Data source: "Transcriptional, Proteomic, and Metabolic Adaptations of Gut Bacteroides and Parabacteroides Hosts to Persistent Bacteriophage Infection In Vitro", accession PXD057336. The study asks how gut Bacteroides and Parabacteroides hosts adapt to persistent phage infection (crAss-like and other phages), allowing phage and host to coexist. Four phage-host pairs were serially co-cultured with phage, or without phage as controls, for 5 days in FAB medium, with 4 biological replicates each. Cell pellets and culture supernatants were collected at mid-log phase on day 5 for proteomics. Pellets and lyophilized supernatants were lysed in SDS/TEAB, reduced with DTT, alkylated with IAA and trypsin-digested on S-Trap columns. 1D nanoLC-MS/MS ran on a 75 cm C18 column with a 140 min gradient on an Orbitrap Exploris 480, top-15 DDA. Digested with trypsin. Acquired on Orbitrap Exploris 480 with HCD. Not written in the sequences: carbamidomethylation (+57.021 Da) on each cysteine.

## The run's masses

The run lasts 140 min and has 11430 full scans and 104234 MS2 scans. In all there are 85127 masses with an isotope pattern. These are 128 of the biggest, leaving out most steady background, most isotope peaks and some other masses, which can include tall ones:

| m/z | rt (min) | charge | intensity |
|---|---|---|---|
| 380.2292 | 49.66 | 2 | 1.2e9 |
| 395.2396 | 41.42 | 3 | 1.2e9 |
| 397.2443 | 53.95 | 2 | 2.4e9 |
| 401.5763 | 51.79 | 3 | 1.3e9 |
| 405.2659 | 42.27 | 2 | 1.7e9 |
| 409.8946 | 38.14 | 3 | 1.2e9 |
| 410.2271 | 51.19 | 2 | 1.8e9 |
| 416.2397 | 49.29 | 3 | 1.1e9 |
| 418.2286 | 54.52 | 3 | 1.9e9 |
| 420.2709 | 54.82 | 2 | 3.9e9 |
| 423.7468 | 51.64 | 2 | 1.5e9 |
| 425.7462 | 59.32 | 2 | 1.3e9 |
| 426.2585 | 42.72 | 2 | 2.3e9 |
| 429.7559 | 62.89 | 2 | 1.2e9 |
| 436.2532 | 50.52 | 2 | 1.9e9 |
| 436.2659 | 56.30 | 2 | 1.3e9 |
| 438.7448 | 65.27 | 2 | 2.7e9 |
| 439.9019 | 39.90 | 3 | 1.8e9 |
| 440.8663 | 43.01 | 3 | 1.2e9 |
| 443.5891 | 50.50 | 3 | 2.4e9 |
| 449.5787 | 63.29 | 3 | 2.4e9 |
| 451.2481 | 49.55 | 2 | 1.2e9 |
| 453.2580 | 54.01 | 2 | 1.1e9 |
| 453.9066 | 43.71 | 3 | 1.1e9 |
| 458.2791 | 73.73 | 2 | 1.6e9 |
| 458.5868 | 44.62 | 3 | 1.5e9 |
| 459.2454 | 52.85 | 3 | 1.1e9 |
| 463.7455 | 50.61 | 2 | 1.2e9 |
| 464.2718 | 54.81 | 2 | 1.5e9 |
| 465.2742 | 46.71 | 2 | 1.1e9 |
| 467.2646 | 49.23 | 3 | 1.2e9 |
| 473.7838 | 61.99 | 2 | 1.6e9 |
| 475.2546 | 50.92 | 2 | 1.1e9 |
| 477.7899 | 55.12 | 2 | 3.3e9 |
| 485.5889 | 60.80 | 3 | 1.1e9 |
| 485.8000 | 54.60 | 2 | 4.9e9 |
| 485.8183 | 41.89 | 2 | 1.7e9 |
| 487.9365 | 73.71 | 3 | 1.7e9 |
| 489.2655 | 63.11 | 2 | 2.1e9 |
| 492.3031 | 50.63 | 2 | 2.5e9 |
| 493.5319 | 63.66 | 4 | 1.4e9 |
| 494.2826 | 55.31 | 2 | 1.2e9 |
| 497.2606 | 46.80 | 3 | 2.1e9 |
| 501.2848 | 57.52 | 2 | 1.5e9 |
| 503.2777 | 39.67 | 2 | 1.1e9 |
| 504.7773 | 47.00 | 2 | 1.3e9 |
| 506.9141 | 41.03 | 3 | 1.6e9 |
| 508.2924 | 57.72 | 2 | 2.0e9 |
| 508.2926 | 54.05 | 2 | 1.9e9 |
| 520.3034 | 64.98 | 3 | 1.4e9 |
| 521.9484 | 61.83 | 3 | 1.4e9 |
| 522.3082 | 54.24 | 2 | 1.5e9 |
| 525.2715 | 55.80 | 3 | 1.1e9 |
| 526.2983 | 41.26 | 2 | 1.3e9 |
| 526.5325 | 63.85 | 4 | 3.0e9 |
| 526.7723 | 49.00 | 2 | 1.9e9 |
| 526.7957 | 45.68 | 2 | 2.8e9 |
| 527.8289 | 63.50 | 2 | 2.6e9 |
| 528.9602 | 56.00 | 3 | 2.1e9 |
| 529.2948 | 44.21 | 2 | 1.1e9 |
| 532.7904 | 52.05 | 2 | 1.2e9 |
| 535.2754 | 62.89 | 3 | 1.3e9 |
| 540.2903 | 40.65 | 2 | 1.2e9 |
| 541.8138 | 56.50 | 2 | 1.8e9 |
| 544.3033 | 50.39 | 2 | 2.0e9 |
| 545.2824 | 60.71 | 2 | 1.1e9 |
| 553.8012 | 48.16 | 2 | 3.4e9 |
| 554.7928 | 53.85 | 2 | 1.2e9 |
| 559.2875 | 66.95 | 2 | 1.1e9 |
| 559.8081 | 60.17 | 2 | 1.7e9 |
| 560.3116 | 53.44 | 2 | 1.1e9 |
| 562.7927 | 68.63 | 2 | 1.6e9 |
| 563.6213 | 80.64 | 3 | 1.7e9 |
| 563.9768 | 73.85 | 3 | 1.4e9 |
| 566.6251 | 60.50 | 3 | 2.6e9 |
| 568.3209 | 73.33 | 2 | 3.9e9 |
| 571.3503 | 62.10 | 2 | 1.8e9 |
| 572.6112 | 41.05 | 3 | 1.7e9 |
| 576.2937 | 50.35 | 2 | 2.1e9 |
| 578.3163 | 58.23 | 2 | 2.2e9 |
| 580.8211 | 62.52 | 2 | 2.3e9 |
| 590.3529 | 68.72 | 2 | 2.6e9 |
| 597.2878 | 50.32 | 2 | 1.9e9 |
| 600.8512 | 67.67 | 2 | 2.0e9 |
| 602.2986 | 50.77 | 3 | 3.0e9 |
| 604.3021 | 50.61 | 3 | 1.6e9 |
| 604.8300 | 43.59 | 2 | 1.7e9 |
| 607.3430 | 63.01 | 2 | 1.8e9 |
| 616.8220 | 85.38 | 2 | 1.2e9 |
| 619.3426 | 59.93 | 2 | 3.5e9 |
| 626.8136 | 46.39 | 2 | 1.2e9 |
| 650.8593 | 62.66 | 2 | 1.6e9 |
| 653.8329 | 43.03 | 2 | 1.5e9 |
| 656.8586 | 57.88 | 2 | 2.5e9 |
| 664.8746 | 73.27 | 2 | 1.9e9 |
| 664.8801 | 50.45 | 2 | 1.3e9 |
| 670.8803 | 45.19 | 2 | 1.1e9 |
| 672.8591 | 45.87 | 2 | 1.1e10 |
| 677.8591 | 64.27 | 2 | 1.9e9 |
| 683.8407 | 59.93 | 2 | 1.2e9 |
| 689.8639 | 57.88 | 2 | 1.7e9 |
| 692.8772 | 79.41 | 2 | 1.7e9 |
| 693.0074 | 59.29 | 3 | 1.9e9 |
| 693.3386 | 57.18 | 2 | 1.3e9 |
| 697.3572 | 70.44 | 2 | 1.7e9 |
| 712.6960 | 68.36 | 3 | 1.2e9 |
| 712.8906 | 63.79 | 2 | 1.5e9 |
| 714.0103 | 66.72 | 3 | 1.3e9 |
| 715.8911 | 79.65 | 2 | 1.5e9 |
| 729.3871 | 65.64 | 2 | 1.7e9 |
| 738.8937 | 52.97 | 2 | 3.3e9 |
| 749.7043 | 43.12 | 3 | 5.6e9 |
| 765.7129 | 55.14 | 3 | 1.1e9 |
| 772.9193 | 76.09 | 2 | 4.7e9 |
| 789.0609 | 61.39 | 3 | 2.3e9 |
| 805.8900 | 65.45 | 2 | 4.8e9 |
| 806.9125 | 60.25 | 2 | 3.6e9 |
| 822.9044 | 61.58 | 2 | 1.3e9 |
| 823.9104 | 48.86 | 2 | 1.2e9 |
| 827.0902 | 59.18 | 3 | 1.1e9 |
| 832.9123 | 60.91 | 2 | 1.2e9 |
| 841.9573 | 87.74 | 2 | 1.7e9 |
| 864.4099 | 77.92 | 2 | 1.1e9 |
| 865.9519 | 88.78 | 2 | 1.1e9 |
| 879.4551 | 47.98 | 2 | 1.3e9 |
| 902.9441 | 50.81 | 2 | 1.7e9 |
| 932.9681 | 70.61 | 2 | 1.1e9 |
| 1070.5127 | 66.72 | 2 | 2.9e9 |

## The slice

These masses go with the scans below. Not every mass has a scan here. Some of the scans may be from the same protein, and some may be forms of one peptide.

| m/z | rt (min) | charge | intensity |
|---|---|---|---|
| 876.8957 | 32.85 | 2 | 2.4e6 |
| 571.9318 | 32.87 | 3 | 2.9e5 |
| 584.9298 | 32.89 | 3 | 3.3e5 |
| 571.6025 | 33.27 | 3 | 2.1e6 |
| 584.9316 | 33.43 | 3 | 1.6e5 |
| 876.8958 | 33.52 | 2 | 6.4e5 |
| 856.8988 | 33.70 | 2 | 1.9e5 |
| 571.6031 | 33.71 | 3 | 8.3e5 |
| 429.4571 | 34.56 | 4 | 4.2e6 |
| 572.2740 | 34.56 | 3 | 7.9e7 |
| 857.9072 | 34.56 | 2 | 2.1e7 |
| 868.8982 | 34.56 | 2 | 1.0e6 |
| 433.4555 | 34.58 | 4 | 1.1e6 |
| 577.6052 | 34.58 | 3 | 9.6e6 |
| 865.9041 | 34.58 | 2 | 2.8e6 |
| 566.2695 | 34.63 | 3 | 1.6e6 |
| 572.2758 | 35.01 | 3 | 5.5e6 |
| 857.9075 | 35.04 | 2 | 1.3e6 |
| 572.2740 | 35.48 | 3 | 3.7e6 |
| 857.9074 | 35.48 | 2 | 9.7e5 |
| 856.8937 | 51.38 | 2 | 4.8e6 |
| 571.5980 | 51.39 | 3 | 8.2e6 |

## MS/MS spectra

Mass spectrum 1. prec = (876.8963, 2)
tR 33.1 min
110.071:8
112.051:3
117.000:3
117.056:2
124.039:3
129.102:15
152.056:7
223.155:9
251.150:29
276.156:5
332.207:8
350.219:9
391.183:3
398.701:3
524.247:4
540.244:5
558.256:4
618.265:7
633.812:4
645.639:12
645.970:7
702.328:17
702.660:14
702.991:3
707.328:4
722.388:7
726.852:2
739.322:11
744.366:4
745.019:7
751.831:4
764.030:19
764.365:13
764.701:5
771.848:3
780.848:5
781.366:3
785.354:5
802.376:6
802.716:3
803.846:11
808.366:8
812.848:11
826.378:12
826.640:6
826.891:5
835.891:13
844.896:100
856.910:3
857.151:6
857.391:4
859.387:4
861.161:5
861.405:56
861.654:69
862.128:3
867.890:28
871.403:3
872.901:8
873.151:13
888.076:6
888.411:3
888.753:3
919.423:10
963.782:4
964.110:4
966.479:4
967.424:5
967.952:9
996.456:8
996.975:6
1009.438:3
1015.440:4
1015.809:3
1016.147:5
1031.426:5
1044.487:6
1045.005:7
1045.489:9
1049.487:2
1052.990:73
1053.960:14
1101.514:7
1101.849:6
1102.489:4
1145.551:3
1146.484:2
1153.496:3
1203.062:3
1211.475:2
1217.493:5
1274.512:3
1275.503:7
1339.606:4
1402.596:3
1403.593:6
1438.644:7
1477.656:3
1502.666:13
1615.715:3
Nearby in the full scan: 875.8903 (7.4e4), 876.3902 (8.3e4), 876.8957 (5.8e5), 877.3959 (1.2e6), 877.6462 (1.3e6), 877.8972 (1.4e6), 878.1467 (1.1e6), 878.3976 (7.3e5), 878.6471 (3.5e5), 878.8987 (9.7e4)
Labelled peaks:
mz,ion
276.156,y2
391.183,y3
1009.438,y9
751.831,y13++
1615.715,y14
808.366,y14++
251.150,b2
350.219,b3
744.366,b6
888.411,b8
1477.656,b13
739.322,b13++
803.846,b14++
129.102,y1-H2O
1211.475,y11-CH4SO
1438.644,y13-CH4SO
332.207,b3-H2O
871.403,b8-NH3
223.155,a2
844.896,parent-CH4SO++
867.890,parent-H2O++
110.071,Imm-H
Candidate peptides:
#1 HLVKEDGSQAQM(ox)DEK with a sodium ion in place of a proton (+21.982 Da); the site is not settled - 65%
From: Small ribosomal subunit protein bS1 (DW712_15635, A0A414L768, Bacteroides intestinalis), if the peptide is right

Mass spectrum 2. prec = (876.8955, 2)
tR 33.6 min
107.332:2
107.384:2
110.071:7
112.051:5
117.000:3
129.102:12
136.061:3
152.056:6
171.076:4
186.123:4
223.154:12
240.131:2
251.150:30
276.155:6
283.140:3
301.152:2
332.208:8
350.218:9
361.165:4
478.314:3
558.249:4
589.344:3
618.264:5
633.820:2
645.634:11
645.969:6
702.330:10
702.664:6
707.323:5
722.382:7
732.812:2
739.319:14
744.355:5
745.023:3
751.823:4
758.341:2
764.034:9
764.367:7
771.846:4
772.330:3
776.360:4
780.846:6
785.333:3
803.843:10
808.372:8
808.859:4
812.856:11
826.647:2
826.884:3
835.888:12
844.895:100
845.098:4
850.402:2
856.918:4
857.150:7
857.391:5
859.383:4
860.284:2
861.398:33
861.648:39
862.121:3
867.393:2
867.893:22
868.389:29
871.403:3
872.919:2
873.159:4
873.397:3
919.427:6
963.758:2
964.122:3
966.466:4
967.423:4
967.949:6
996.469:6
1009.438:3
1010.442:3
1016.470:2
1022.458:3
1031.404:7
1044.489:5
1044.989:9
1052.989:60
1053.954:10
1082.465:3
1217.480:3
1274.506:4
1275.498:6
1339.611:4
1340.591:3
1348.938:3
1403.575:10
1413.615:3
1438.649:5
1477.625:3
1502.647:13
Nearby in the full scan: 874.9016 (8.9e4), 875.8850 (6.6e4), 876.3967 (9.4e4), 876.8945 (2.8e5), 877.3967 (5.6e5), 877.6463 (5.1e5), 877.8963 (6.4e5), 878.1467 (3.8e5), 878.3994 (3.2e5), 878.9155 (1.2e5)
Labelled peaks:
mz,ion
276.155,y2
1009.438,y9
1275.498,y11
1403.575,y12
1502.647,y13
751.823,y13++
808.372,y14++
251.150,b2
350.218,b3
478.314,b4
744.355,b6
1016.470,b9
1477.625,b13
739.319,b13++
803.843,b14++
129.102,y1-H2O
1438.649,y13-CH4SO
332.208,b3-H2O
871.403,b8-NH3
223.154,a2
844.895,parent-CH4SO++
867.893,parent-H2O++
868.389,parent-NH3++
110.071,Imm-H
1010.442,y9 isotope
Candidate peptides:
#1 HLVKEDGSQAQM(ox)DEK with a sodium ion in place of a proton (+21.982 Da); the site is not settled - 90%
From: Small ribosomal subunit protein bS1 (DW712_15635, A0A414L768, Bacteroides intestinalis)

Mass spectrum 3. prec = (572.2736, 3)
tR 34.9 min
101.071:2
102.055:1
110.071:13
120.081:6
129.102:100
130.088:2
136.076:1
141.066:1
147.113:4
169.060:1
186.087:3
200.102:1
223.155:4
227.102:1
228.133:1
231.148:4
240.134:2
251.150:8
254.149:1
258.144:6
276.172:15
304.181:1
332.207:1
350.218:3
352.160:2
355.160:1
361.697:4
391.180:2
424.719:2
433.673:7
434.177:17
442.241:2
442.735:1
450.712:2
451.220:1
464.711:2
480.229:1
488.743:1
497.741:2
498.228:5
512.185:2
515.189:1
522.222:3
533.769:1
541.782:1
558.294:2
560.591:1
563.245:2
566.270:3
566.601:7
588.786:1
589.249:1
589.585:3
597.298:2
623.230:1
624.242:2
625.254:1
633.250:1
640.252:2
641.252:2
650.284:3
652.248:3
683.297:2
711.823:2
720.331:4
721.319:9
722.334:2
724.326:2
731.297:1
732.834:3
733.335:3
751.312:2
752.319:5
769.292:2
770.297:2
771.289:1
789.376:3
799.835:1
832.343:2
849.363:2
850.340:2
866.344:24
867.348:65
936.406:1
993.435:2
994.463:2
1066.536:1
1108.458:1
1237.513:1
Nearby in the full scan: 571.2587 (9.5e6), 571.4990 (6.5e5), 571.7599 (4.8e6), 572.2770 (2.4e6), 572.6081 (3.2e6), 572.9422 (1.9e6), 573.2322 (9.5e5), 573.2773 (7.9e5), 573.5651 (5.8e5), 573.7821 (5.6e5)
Relative to scan 2, this peptide measures about 37.98 Da lighter. Recurring here: that scan's b2 and b3. Shifted by that mass, divided by the ion's charge: that scan's b13++ to 720.331, y11 to 1237.513, y13++ to 732.834, y14++ to 789.376.
Labelled peaks:
mz,ion
147.113,y1
391.180,y3
522.222,y4
650.284,y5
721.319,y6
849.363,y7
936.406,y8
993.435,y9
1108.458,y10
1237.513,y11
683.297,y12++
732.834,y13++
789.376,y14++
251.150,b2
350.218,b3
304.181,b5++
361.697,b6++
597.298,b11++
720.331,b13++
129.102,y1-H2O
130.088,y1-NH3
258.144,y2-H2O
633.250,y5-NH3
352.160,y6-H2O++
832.343,y7-NH3
724.326,y13-NH3++
332.207,b3-H2O
231.148,b4-NH3++
424.719,b8-H2O++
488.743,b9-H2O++
588.786,b11-NH3++
711.823,b13-NH3++
223.155,a2
566.270,parent-H2O+++
566.601,parent-NH3+++
101.071,Imm-Q
102.055,Imm-E
110.071,Imm-H
733.335,y13++ isotope
Candidate peptides:
#1 HLVKEDGSQAQMDEK - 99%
From: Small ribosomal subunit protein bS1 (DW712_15635, A0A414L768, Bacteroides intestinalis)

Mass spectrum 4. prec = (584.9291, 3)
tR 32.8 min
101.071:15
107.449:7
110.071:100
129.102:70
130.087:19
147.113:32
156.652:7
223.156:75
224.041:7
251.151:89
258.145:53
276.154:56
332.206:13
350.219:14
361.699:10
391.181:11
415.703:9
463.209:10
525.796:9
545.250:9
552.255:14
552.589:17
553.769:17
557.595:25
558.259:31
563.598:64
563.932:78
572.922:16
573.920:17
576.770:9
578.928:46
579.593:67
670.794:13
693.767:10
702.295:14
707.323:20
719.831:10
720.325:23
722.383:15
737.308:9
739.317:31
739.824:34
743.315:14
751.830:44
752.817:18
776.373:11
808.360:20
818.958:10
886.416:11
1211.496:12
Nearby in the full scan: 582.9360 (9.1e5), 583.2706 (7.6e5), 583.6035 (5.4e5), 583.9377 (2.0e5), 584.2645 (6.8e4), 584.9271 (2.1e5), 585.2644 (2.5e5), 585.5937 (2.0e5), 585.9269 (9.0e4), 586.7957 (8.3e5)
Labelled peaks: none made
Candidate peptides: unassigned

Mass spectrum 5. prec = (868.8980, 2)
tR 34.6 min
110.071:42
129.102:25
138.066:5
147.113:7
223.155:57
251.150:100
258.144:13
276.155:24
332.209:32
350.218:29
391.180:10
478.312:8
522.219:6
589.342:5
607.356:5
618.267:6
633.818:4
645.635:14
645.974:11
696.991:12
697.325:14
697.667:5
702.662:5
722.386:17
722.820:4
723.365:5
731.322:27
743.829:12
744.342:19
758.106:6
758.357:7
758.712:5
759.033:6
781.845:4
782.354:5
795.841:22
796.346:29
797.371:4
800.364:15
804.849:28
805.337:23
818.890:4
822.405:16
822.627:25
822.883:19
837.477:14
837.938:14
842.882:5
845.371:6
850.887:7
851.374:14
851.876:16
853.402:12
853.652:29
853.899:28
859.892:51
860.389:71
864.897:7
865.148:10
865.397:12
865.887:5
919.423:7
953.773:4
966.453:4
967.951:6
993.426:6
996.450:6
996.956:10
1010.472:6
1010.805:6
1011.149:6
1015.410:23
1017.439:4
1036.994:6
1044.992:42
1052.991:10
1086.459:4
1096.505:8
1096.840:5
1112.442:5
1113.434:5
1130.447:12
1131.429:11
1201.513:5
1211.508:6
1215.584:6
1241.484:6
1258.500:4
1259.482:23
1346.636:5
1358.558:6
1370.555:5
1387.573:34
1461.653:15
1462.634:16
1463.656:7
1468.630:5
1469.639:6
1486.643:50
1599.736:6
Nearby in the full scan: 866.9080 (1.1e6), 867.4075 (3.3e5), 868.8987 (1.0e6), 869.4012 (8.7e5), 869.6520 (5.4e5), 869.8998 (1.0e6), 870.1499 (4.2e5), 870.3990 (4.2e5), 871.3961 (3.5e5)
Against scan 2, the neutral mass is about 15.99 Da lighter. The peaks in common include that scan's b2, b3, b4 and y2. Shifted by that mass, divided by the ion's charge: that scan's b13 to 1461.653, b13++ to 731.322, b14++ to 795.841, y9 to 993.426, y11 to 1259.482.
Labelled peaks:
mz,ion
147.113,y1
276.155,y2
391.180,y3
522.219,y4
993.426,y9
1130.447,y10
1259.482,y11
1387.573,y12
1486.643,y13
743.829,y13++
1599.736,y14
800.364,y14++
251.150,b2
350.218,b3
478.312,b4
607.356,b5
1215.584,b11
1461.653,b13
731.322,b13++
795.841,b14++
129.102,y1-H2O
258.144,y2-H2O
1112.442,y10-H2O
1241.484,y11-H2O
1370.555,y12-NH3
1468.630,y13-H2O
1469.639,y13-NH3
332.209,b3-H2O
589.342,b5-H2O
722.820,b13-NH3++
223.155,a2
859.892,parent-H2O++
860.389,parent-NH3++
110.071,Imm-H
796.346,b14++ isotope
Candidate peptides:
#1 HLVKEDGSQAQMDEK, carrying a sodium ion in place of a proton (+21.982 Da) at an undetermined site - 90%
From: Small ribosomal subunit protein bS1 (DW712_15635, A0A414L768, Bacteroides intestinalis)

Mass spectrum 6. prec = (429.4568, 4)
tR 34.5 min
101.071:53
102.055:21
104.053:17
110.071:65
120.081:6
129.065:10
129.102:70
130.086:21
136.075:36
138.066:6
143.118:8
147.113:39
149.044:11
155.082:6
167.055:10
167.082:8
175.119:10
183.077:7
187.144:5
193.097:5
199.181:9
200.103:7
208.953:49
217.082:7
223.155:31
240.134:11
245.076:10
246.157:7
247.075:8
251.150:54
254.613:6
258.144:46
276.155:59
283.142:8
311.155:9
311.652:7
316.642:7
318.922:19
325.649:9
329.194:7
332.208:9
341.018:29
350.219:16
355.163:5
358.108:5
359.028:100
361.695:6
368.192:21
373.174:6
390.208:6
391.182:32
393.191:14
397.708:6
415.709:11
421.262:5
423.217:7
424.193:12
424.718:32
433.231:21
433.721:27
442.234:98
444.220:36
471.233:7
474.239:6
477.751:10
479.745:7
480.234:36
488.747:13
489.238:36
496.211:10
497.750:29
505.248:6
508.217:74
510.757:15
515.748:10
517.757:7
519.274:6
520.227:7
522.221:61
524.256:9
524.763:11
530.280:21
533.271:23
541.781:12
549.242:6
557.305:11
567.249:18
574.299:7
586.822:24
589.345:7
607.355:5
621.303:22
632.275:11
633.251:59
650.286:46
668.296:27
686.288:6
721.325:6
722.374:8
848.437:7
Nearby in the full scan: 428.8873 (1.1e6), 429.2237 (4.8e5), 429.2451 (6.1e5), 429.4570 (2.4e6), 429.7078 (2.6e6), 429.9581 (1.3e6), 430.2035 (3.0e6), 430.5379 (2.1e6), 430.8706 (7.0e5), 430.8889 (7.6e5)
Same neutral mass as scan 3, at another charge and at about the same time. Shared peaks include that scan's b2, b3, b6++, y1, y3, y4, y5 and y6.
Labelled peaks:
mz,ion
147.113,y1
276.155,y2
391.182,y3
522.221,y4
650.286,y5
721.325,y6
251.150,b2
350.219,b3
607.355,b5
361.695,b6++
390.208,b7++
433.721,b8++
497.750,b9++
533.271,b10++
129.102,y1-H2O
130.086,y1-NH3
258.144,y2-H2O
373.174,y3-H2O
632.275,y5-H2O
633.251,y5-NH3
316.642,y5-H2O++
332.208,b3-H2O
589.345,b5-H2O
424.718,b8-H2O++
488.747,b9-H2O++
489.238,b9-NH3++
223.155,a2
200.103,internal-QA
217.082,internal-ED-CO
245.076,internal-ED
247.075,internal-MD
101.071,Imm-Q
102.055,Imm-E
104.053,Imm-M
110.071,Imm-H
Candidate peptides:
#1 HLVKEDGSQAQMDEK - 99%
From: Small ribosomal subunit protein bS1 (DW712_15635, A0A414L768, Bacteroides intestinalis)
Another precursor seems to contribute: AGHTEATIDM(ox)AR (3+), giving b2 129.065, y1 175.119, y2 246.157, y3 393.191, b5 496.211, y4 508.217, b6 567.249, y5 621.303, b7 668.296

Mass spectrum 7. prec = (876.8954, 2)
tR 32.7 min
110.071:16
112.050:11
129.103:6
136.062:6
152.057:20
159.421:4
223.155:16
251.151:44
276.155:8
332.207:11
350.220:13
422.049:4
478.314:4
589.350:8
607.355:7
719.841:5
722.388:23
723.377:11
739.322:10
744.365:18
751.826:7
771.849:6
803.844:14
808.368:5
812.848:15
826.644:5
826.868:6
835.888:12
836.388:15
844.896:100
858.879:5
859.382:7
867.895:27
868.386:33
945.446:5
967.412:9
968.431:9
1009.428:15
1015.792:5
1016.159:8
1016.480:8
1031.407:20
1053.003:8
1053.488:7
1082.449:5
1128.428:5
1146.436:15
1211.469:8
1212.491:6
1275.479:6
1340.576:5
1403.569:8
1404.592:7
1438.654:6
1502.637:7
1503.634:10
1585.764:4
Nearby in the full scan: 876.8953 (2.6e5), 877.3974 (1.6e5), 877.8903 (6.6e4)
Same precursor as scan 2. A modification may sit on another residue here, which would move the fragments between the two sites. The peaks in common include that scan's b14++, y2, y9, y11, y12, y13, y13++ and y14++.
Labelled peaks:
mz,ion
276.155,y2
1009.428,y9
1146.436,y10
1275.479,y11
1403.569,y12
1502.637,y13
751.826,y13++
808.368,y14++
251.151,b2
350.220,b3
478.314,b4
607.355,b5
744.365,b6
1016.480,b9
739.322,b13++
803.844,b14++
129.103,y1-H2O
1128.428,y10-H2O
332.207,b3-H2O
589.350,b5-H2O
223.155,a2
844.896,parent-CH4SO++
867.895,parent-H2O++
868.386,parent-NH3++
110.071,Imm-H
1503.634,y13 isotope
Candidate peptides:
#1 HLVKEDGSQAQM(ox)DEK with a sodium ion in place of a proton (+21.982 Da) (unlocalised) - 90%
From: Small ribosomal subunit protein bS1 (DW712_15635, A0A414L768, Bacteroides intestinalis)

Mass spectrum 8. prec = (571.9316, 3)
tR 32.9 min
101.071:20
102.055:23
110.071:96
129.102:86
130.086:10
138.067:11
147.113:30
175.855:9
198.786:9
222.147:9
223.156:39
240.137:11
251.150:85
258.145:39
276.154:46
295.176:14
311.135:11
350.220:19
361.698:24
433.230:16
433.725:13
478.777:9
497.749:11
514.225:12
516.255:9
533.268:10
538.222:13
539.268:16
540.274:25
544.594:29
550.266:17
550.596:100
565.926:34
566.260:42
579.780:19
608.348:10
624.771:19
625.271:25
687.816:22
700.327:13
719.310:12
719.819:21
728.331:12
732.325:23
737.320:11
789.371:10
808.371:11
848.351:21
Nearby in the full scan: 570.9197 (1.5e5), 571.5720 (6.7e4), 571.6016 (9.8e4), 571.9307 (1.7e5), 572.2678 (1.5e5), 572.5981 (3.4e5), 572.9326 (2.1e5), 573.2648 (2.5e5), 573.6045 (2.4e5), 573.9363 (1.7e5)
Labelled peaks:
mz,ion
147.113,y1
276.154,y2
538.222,y4
737.320,y6
848.351,y7
732.325,y13++
251.150,b2
350.220,b3
361.698,b6++
433.725,b8++
719.819,b13++
129.102,y1-H2O
130.086,y1-NH3
258.145,y2-H2O
719.310,y6-H2O
700.327,y13-CH4SO++
295.176,b5-H2O++
579.780,b11-H2O++
223.156,a2
565.926,parent-H2O+++
566.260,parent-NH3+++
311.135,internal-Q(-nh3)AQ
101.071,Imm-Q
102.055,Imm-E
110.071,Imm-H
Candidate peptides:
#1 HLVKEDGSQ(-nh3)AQM(ox)DEK - 45%
#2 HLVKEDGSQAQ(-nh3)M(ox)DEK - 30%
These differ only in where the modification sits.
From: Small ribosomal subunit protein bS1 (DW712_15635, A0A414L768, Bacteroides intestinalis), if the peptide is right

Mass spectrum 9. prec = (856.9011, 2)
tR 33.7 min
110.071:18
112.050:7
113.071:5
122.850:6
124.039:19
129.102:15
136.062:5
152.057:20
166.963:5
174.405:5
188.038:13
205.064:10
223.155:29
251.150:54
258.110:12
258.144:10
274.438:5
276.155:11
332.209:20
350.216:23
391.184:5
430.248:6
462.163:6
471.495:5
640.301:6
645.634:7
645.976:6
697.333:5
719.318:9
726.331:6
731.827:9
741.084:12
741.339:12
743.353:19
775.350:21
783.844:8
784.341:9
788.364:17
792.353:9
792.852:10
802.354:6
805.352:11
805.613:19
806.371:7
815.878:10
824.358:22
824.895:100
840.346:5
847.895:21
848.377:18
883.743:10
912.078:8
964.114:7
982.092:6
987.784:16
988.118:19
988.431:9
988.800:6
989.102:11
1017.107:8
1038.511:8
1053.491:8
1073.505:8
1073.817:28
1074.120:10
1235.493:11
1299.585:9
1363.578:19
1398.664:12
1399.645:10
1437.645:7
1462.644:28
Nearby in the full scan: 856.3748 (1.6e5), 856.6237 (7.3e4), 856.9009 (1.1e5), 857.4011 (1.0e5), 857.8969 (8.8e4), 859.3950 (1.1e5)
Labelled peaks:
mz,ion
276.155,y2
391.184,y3
1235.493,y11
1363.578,y12
1462.644,y13
731.827,y13++
788.364,y14++
251.150,b2
350.216,b3
1437.645,b13
719.318,b13++
783.844,b14++
129.102,y1-H2O
258.144,y2-H2O
1299.585,y12-CH4SO
332.209,b3-H2O
223.155,a2
824.895,parent-CH4SO++
847.895,parent-H2O++
848.377,parent-NH3++
462.163,internal-AQM(ox)D
110.071,Imm-H
784.341,b14++ isotope
Candidate peptides:
#1 HLVKED(-h2o)GSQAQM(ox)DEK - 40%
#2 HLVKEDGS(-h2o)QAQM(ox)DEK - 20%
#3 HLVKE(-h2o)DGSQAQM(ox)DEK - 20%
These differ only in where the modification sits.
From: Small ribosomal subunit protein bS1 (DW712_15635, A0A414L768, Bacteroides intestinalis)

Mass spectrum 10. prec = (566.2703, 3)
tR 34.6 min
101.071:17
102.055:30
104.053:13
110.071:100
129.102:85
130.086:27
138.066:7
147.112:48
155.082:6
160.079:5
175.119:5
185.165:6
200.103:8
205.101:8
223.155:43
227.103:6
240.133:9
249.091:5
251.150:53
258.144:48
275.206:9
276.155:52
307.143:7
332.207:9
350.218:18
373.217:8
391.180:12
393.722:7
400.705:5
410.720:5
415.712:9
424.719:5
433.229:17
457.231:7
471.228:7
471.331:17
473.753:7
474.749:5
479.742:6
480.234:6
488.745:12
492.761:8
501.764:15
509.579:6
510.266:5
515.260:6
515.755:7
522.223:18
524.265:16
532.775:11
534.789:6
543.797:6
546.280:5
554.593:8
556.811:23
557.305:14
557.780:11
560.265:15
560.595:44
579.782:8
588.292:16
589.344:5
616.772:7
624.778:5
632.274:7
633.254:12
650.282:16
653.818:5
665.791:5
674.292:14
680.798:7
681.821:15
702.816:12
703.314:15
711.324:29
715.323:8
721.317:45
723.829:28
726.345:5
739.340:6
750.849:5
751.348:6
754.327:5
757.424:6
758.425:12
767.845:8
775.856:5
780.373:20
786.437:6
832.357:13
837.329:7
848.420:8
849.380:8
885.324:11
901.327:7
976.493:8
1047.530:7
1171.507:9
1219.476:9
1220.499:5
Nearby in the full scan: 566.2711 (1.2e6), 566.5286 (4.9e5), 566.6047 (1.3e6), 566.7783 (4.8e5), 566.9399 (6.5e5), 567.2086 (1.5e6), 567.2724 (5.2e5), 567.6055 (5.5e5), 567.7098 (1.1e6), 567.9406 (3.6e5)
Labelled peaks:
mz,ion
147.112,y1
276.155,y2
391.180,y3
522.223,y4
650.282,y5
721.317,y6
849.380,y7
1219.476,y11
674.292,y12++
723.829,y13++
780.373,y14++
251.150,b2
350.218,b3
848.420,b8
424.719,b8++
976.493,b9
488.745,b9++
1047.530,b10
524.265,b10++
588.292,b11++
653.818,b12++
711.324,b13++
775.856,b14++
129.102,y1-H2O
130.086,y1-NH3
258.144,y2-H2O
632.274,y5-H2O
633.254,y5-NH3
703.314,y6-H2O
832.357,y7-NH3
665.791,y12-NH3++
715.323,y13-NH3++
332.207,b3-H2O
589.344,b5-H2O
415.712,b8-H2O++
479.742,b9-H2O++
480.234,b9-NH3++
515.260,b10-H2O++
515.755,b10-NH3++
579.782,b11-NH3++
702.816,b13-NH3++
223.155,a2
560.265,parent-H2O+++
560.595,parent-NH3+++
200.103,internal-QA
101.071,Imm-Q
102.055,Imm-E
104.053,Imm-M
110.071,Imm-H
Candidate peptides:
#1 HLVKED(-h2o)GSQAQMDEK - 40%
#2 HLVKE(-h2o)DGSQAQMDEK - 30%
#3 HLVKEDGS(-h2o)QAQMDEK - 20%
These differ only in where the modification sits.
From: Small ribosomal subunit protein bS1 (DW712_15635, A0A414L768, Bacteroides intestinalis)

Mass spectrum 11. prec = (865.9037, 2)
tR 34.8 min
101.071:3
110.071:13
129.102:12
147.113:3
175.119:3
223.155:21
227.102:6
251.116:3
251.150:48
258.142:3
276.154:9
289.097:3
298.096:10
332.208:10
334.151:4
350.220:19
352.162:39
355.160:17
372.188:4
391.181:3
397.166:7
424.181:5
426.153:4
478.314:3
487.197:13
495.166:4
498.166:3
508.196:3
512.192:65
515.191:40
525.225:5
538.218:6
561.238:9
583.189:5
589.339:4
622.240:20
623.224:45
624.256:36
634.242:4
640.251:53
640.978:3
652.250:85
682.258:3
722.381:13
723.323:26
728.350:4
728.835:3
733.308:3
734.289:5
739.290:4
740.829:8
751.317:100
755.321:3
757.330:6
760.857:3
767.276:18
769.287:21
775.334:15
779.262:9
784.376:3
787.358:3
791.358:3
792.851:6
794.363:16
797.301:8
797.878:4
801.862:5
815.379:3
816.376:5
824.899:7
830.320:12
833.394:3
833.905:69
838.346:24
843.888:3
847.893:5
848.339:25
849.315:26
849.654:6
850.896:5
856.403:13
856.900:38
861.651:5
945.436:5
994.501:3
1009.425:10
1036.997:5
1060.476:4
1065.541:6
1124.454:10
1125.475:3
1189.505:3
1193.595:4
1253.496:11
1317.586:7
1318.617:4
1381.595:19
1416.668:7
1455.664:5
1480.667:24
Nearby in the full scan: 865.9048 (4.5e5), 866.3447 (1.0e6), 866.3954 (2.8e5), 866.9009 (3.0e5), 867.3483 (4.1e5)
Relative to scan 3, the neutral mass is about 15.99 Da heavier. Recurring here: that scan's b2, b3, y1 and y3. Moved by the same mass, divided by the ion's charge: scan 3's y4 to 538.218, y9 to 1009.425, y10 to 1124.454, y11 to 1253.496, y13++ to 740.829.
Labelled peaks:
mz,ion
147.113,y1
276.154,y2
391.181,y3
538.218,y4
1009.425,y9
1124.454,y10
1253.496,y11
1381.595,y12
1480.667,y13
740.829,y13++
251.150,b2
350.220,b3
478.314,b4
722.381,b6
994.501,b9
1065.541,b10
1193.595,b11
1455.664,b13
792.851,b14++
129.102,y1-H2O
258.142,y2-H2O
848.339,y7-NH3
424.181,y7-H2O++
1189.505,y11-CH4SO
1317.586,y12-CH4SO
1416.668,y13-CH4SO
332.208,b3-H2O
589.339,b5-H2O
223.155,a2
833.905,parent-CH4SO++
856.900,parent-H2O++
101.071,Imm-Q
110.071,Imm-H
Candidate peptides:
#1 HLVKEDGSQAQM(ox)DEK - 99%
From: Small ribosomal subunit protein bS1 (DW712_15635, A0A414L768, Bacteroides intestinalis)

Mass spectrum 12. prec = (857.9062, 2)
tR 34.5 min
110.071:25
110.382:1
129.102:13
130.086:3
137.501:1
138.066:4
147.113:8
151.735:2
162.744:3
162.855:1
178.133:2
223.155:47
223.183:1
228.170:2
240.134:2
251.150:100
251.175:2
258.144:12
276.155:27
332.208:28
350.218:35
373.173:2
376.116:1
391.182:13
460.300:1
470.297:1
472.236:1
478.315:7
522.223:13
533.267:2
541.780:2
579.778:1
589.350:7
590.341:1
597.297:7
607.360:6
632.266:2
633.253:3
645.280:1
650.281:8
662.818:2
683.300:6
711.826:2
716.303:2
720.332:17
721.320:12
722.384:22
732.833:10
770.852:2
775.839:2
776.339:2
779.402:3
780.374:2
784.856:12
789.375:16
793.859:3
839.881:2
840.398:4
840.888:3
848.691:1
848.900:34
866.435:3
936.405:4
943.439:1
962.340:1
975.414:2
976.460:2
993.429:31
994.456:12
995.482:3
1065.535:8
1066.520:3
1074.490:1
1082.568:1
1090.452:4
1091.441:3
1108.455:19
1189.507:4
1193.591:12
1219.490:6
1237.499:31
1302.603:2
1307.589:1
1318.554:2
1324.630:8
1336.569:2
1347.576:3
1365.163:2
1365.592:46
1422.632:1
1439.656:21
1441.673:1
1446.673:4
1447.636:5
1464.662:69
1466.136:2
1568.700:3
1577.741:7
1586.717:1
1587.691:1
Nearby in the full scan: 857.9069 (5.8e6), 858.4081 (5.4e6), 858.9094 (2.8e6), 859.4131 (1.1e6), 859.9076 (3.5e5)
Same neutral mass as scan 6, at another charge and at about the same time. Shared peaks include scan 6's b5, b10++, y1, y2, y3, y4, y5 and y6.
Labelled peaks:
mz,ion
147.113,y1
276.155,y2
391.182,y3
522.223,y4
650.281,y5
721.320,y6
936.405,y8
993.429,y9
1108.455,y10
1237.499,y11
1365.592,y12
683.300,y12++
1464.662,y13
732.833,y13++
1577.741,y14
789.375,y14++
251.150,b2
350.218,b3
478.315,b4
607.360,b5
722.384,b6
779.402,b7
866.435,b8
1065.535,b10
533.267,b10++
1193.591,b11
597.297,b11++
1324.630,b12
662.818,b12++
1439.656,b13
720.332,b13++
1568.700,b14
784.856,b14++
129.102,y1-H2O
130.086,y1-NH3
258.144,y2-H2O
373.173,y3-H2O
632.266,y5-H2O
633.253,y5-NH3
975.414,y9-H2O
1090.452,y10-H2O
1219.490,y11-H2O
1347.576,y12-H2O
1447.636,y13-NH3
780.374,y14-H2O++
332.208,b3-H2O
460.300,b4-H2O
589.350,b5-H2O
1422.632,b13-NH3
711.826,b13-NH3++
776.339,b14-NH3++
223.155,a2
848.900,parent-H2O++
228.170,internal-VK
376.116,internal-MDE
470.297,internal-LVKE
472.236,internal-VKED
110.071,Imm-H
Candidate peptides:
#1 HLVKEDGSQAQMDEK - 99%
From: Small ribosomal subunit protein bS1 (DW712_15635, A0A414L768, Bacteroides intestinalis)

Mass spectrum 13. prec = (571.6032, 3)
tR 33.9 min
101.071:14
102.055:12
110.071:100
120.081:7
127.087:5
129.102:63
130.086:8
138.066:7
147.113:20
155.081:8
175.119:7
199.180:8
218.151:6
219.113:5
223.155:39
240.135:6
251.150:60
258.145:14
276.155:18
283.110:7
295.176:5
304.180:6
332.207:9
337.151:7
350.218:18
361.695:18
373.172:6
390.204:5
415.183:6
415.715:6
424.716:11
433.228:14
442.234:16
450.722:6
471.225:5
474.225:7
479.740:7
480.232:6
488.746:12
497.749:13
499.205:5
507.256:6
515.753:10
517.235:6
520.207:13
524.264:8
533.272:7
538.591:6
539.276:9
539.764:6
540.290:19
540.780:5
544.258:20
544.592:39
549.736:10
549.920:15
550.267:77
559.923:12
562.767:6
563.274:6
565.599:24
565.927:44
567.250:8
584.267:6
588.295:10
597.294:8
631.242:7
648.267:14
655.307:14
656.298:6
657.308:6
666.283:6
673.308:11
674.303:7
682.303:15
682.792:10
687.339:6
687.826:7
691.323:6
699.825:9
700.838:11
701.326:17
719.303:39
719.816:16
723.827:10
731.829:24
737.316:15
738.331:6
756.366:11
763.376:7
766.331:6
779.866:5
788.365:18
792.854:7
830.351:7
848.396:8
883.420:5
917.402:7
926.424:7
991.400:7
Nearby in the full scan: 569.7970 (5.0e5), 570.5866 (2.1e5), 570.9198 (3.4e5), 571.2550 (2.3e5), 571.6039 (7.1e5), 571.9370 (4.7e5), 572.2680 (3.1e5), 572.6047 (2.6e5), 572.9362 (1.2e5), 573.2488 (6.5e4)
Relative to scan 11, this peptide measures about 18.01 Da lighter. The peaks in common include scan 11's b2, b3, y1 and y2. Moved by the same mass, divided by the ion's charge: that scan's y3 to 373.172, y4 to 520.207, y9 to 991.400, y13++ to 731.829.
Labelled peaks:
mz,ion
147.113,y1
276.155,y2
373.172,y3
520.207,y4
648.267,y5
719.303,y6
991.400,y9
682.303,y12++
731.829,y13++
788.365,y14++
251.150,b2
350.218,b3
304.180,b5++
361.695,b6++
390.204,b7++
497.749,b9++
533.272,b10++
597.294,b11++
129.102,y1-H2O
130.086,y1-NH3
258.145,y2-H2O
584.267,y5-CH4SO
631.242,y5-NH3
655.307,y6-CH4SO
415.183,y7-H2O++
699.825,y13-CH4SO++
756.366,y14-CH4SO++
779.866,y14-NH3++
332.207,b3-H2O
295.176,b5-H2O++
424.716,b8-H2O++
488.746,b9-H2O++
524.264,b10-H2O++
588.295,b11-H2O++
223.155,a2
550.267,parent-CH4SO+++
565.599,parent-H2O+++
565.927,parent-NH3+++
101.071,Imm-Q
102.055,Imm-E
110.071,Imm-H
Candidate peptides:
#1 HLVKEDGSQAQM(ox)D(-h2o)EK - 70%
#2 HLVKEDGSQAQM(ox)DE(-h2o)K - 15%
These differ only in where the modification sits.
From: Small ribosomal subunit protein bS1 (DW712_15635, A0A414L768, Bacteroides intestinalis)

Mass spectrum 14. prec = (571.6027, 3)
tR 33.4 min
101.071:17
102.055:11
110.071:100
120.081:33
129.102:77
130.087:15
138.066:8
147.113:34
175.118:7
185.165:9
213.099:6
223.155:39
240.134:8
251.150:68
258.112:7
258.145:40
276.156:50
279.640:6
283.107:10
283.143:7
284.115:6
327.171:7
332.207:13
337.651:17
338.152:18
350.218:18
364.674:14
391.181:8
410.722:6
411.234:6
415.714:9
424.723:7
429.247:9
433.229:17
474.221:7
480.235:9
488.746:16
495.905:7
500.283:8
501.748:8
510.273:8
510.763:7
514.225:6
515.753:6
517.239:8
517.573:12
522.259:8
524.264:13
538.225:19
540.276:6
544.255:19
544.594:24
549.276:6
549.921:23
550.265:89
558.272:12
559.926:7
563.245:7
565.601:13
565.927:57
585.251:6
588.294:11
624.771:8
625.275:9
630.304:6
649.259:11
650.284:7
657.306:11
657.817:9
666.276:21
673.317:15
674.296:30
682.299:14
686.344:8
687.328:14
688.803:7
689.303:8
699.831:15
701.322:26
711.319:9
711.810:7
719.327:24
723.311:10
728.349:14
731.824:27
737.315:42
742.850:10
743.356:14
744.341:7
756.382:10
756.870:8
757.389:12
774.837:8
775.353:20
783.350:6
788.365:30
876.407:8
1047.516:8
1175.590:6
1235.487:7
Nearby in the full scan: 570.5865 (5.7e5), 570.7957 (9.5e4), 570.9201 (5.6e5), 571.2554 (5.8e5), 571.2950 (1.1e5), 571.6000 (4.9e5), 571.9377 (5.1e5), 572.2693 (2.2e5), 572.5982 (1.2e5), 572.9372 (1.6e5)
Labelled peaks:
mz,ion
147.113,y1
276.156,y2
391.181,y3
666.276,y5
737.315,y6
1235.487,y11
682.299,y12++
731.824,y13++
788.365,y14++
251.150,b2
350.218,b3
488.746,b9++
1047.516,b10
524.264,b10++
1175.590,b11
588.294,b11++
719.327,b13++
129.102,y1-H2O
130.087,y1-NH3
258.145,y2-H2O
474.221,y4-CH4SO
673.317,y6-CH4SO
699.831,y13-CH4SO++
723.311,y13-NH3++
332.207,b3-H2O
415.714,b8-H2O++
480.235,b9-NH3++
515.753,b10-NH3++
774.837,b14-H2O++
223.155,a2
550.265,parent-CH4SO+++
565.601,parent-H2O+++
565.927,parent-NH3+++
101.071,Imm-Q
102.055,Imm-E
110.071,Imm-H
Candidate peptides:
#1 HLVKED(-h2o)GSQAQM(ox)DEK - 45%
#2 HLVKE(-h2o)DGSQAQM(ox)DEK - 25%
#3 HLVKEDGS(-h2o)QAQM(ox)DEK - 20%
These differ only in where the modification sits.
From: Small ribosomal subunit protein bS1 (DW712_15635, A0A414L768, Bacteroides intestinalis)

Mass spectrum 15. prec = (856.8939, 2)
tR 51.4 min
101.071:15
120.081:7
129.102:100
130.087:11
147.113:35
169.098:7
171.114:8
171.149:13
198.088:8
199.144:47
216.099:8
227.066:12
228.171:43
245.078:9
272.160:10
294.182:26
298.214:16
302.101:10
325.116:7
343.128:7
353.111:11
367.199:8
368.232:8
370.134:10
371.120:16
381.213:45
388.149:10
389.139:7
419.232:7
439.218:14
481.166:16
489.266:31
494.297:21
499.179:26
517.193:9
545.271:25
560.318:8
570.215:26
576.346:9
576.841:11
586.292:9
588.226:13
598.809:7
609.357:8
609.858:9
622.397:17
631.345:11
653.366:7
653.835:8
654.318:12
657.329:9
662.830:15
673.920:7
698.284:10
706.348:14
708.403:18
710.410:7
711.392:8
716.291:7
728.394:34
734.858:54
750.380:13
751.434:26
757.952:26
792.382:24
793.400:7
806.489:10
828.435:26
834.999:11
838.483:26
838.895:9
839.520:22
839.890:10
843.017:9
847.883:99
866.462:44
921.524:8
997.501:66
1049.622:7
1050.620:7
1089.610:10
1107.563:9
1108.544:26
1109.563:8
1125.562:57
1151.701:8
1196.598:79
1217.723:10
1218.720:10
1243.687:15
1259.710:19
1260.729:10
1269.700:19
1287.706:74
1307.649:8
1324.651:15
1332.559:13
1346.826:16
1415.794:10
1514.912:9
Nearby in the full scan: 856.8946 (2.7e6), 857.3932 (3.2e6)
Labelled peaks:
mz,ion
147.113,y1
294.182,y2
381.213,y3
494.297,y4
622.397,y5
751.434,y6
866.462,y7
997.501,y8
1125.562,y9
1196.598,y10
598.809,y10++
1324.651,y11
662.830,y11++
706.348,y12++
734.858,y13++
792.382,y14++
245.078,b2
302.101,b3
517.193,b5
588.226,b6
716.291,b7
1332.559,b12
129.102,y1-H2O
130.087,y1-NH3
1107.563,y9-H2O
1108.544,y9-NH3
1307.649,y11-NH3
653.835,y11-H2O++
654.318,y11-NH3++
227.066,b2-H2O
371.120,b4-H2O
499.179,b5-H2O
570.215,b6-H2O
698.284,b7-H2O
847.883,parent-H2O++
198.088,internal-SQ-H2O
216.099,internal-SQ
388.149,internal-DGSQ
101.071,Imm-Q
120.081,Imm-F
Candidate peptides:
#1 EDGSQAQMDEKLSFK - 99%
From: Small ribosomal subunit protein bS1 (DW712_15635, A0A414L768, Bacteroides intestinalis)

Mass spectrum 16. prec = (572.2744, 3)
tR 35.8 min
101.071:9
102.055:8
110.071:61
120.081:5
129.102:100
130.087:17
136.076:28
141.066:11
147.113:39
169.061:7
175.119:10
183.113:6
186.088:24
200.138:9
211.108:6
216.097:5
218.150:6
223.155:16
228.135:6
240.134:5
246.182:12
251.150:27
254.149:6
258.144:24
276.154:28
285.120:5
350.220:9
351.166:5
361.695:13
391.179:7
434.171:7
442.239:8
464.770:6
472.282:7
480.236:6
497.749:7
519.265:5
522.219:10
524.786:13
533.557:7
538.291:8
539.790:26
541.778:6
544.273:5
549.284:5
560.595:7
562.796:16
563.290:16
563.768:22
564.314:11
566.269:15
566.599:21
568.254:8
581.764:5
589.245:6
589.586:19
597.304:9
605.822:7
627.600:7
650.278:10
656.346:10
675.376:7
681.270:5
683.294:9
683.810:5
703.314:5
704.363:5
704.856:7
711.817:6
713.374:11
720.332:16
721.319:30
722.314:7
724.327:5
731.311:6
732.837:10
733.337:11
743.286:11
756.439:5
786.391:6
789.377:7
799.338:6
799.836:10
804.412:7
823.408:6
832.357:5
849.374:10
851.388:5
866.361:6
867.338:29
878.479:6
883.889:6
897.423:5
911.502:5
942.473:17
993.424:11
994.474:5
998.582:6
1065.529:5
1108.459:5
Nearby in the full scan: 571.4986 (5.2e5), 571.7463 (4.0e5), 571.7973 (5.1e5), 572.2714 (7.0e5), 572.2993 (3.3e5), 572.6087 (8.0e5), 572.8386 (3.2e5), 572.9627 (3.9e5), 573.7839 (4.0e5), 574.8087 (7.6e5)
Same precursor as scan 3. The peaks in common include scan 3's y5, y6, y7, y9, y10, y12++, y13++ and y14++.
Labelled peaks:
mz,ion
147.113,y1
276.154,y2
391.179,y3
522.219,y4
650.278,y5
721.319,y6
849.374,y7
993.424,y9
1108.459,y10
683.294,y12++
732.837,y13++
789.377,y14++
251.150,b2
350.220,b3
361.695,b6++
497.749,b9++
1065.529,b10
597.304,b11++
720.332,b13++
129.102,y1-H2O
130.087,y1-NH3
258.144,y2-H2O
703.314,y6-H2O
832.357,y7-NH3
724.327,y13-NH3++
704.363,b6-H2O
711.817,b13-NH3++
223.155,a2
566.269,parent-H2O+++
566.599,parent-NH3+++
101.071,Imm-Q
102.055,Imm-E
110.071,Imm-H
733.337,y13++ isotope
Candidate peptides:
#1 HLVKEDGSQAQMDEK - 99%
From: Small ribosomal subunit protein bS1 (DW712_15635, A0A414L768, Bacteroides intestinalis)

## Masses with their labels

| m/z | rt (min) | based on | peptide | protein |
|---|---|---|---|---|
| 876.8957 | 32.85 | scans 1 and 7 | HLVKEDGSQAQM(ox)DEK + a sodium ion in place of a proton (+21.982 Da) (site open) | Small ribosomal subunit protein bS1 (A0A414L768) |
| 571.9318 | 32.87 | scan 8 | HLVKEDGSQ(-nh3)AQM(ox)DEK (only a guess) | Small ribosomal subunit protein bS1 (A0A414L768), if the peptide is right |
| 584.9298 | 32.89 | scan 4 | no label | - |
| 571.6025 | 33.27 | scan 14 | HLVKED(-h2o)GSQAQM(ox)DEK (site uncertain) | Small ribosomal subunit protein bS1 (A0A414L768) |
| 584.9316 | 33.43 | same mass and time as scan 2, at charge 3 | HLVKEDGSQAQM(ox)DEK with a sodium ion in place of a proton (+21.982 Da); the site is not settled | Small ribosomal subunit protein bS1 (A0A414L768) |
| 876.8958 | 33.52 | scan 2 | HLVKEDGSQAQM(ox)DEK, carrying a sodium ion in place of a proton (+21.982 Da) at an undetermined site | Small ribosomal subunit protein bS1 (A0A414L768) |
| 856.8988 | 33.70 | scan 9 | HLVKED(-h2o)GSQAQM(ox)DEK (site uncertain) | Small ribosomal subunit protein bS1 (A0A414L768) |
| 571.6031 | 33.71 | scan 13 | HLVKEDGSQAQM(ox)D(-h2o)EK (site uncertain) | Small ribosomal subunit protein bS1 (A0A414L768) |
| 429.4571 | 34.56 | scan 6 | HLVKEDGSQAQMDEK | Small ribosomal subunit protein bS1 (A0A414L768) |
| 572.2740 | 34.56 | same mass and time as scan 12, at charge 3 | HLVKEDGSQAQMDEK | Small ribosomal subunit protein bS1 (A0A414L768) |
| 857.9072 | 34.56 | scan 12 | HLVKEDGSQAQMDEK | Small ribosomal subunit protein bS1 (A0A414L768) |
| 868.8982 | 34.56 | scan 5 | HLVKEDGSQAQMDEK plus a sodium ion in place of a proton (+21.982 Da), site not determined | Small ribosomal subunit protein bS1 (A0A414L768) |
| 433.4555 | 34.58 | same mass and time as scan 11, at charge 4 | HLVKEDGSQAQM(ox)DEK | Small ribosomal subunit protein bS1 (A0A414L768) |
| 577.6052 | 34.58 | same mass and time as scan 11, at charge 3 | HLVKEDGSQAQM(ox)DEK | Small ribosomal subunit protein bS1 (A0A414L768) |
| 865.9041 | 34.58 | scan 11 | HLVKEDGSQAQM(ox)DEK | Small ribosomal subunit protein bS1 (A0A414L768) |
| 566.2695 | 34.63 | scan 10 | HLVKED(-h2o)GSQAQMDEK (site uncertain) | Small ribosomal subunit protein bS1 (A0A414L768) |
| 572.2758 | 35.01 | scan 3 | HLVKEDGSQAQMDEK | Small ribosomal subunit protein bS1 (A0A414L768) |
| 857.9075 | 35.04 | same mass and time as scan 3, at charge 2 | HLVKEDGSQAQMDEK | Small ribosomal subunit protein bS1 (A0A414L768) |
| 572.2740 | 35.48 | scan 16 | HLVKEDGSQAQMDEK | Small ribosomal subunit protein bS1 (A0A414L768) |
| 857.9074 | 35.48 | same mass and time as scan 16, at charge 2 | HLVKEDGSQAQMDEK | Small ribosomal subunit protein bS1 (A0A414L768) |
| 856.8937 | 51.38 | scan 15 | EDGSQAQMDEKLSFK | Small ribosomal subunit protein bS1 (A0A414L768) |
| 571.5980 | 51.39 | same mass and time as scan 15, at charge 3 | EDGSQAQMDEKLSFK | Small ribosomal subunit protein bS1 (A0A414L768) |

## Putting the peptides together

- Scans 2, 3, 5, 6, 7, 9, 10, 11, 12, 13, 14, 15 and 16: 2 peptides of Small ribosomal subunit protein bS1 (DW712_15635, A0A414L768, Bacteroides intestinalis). These scans cover residues 504-522 of its 598 residues. Scans 1 and 8 may belong here too.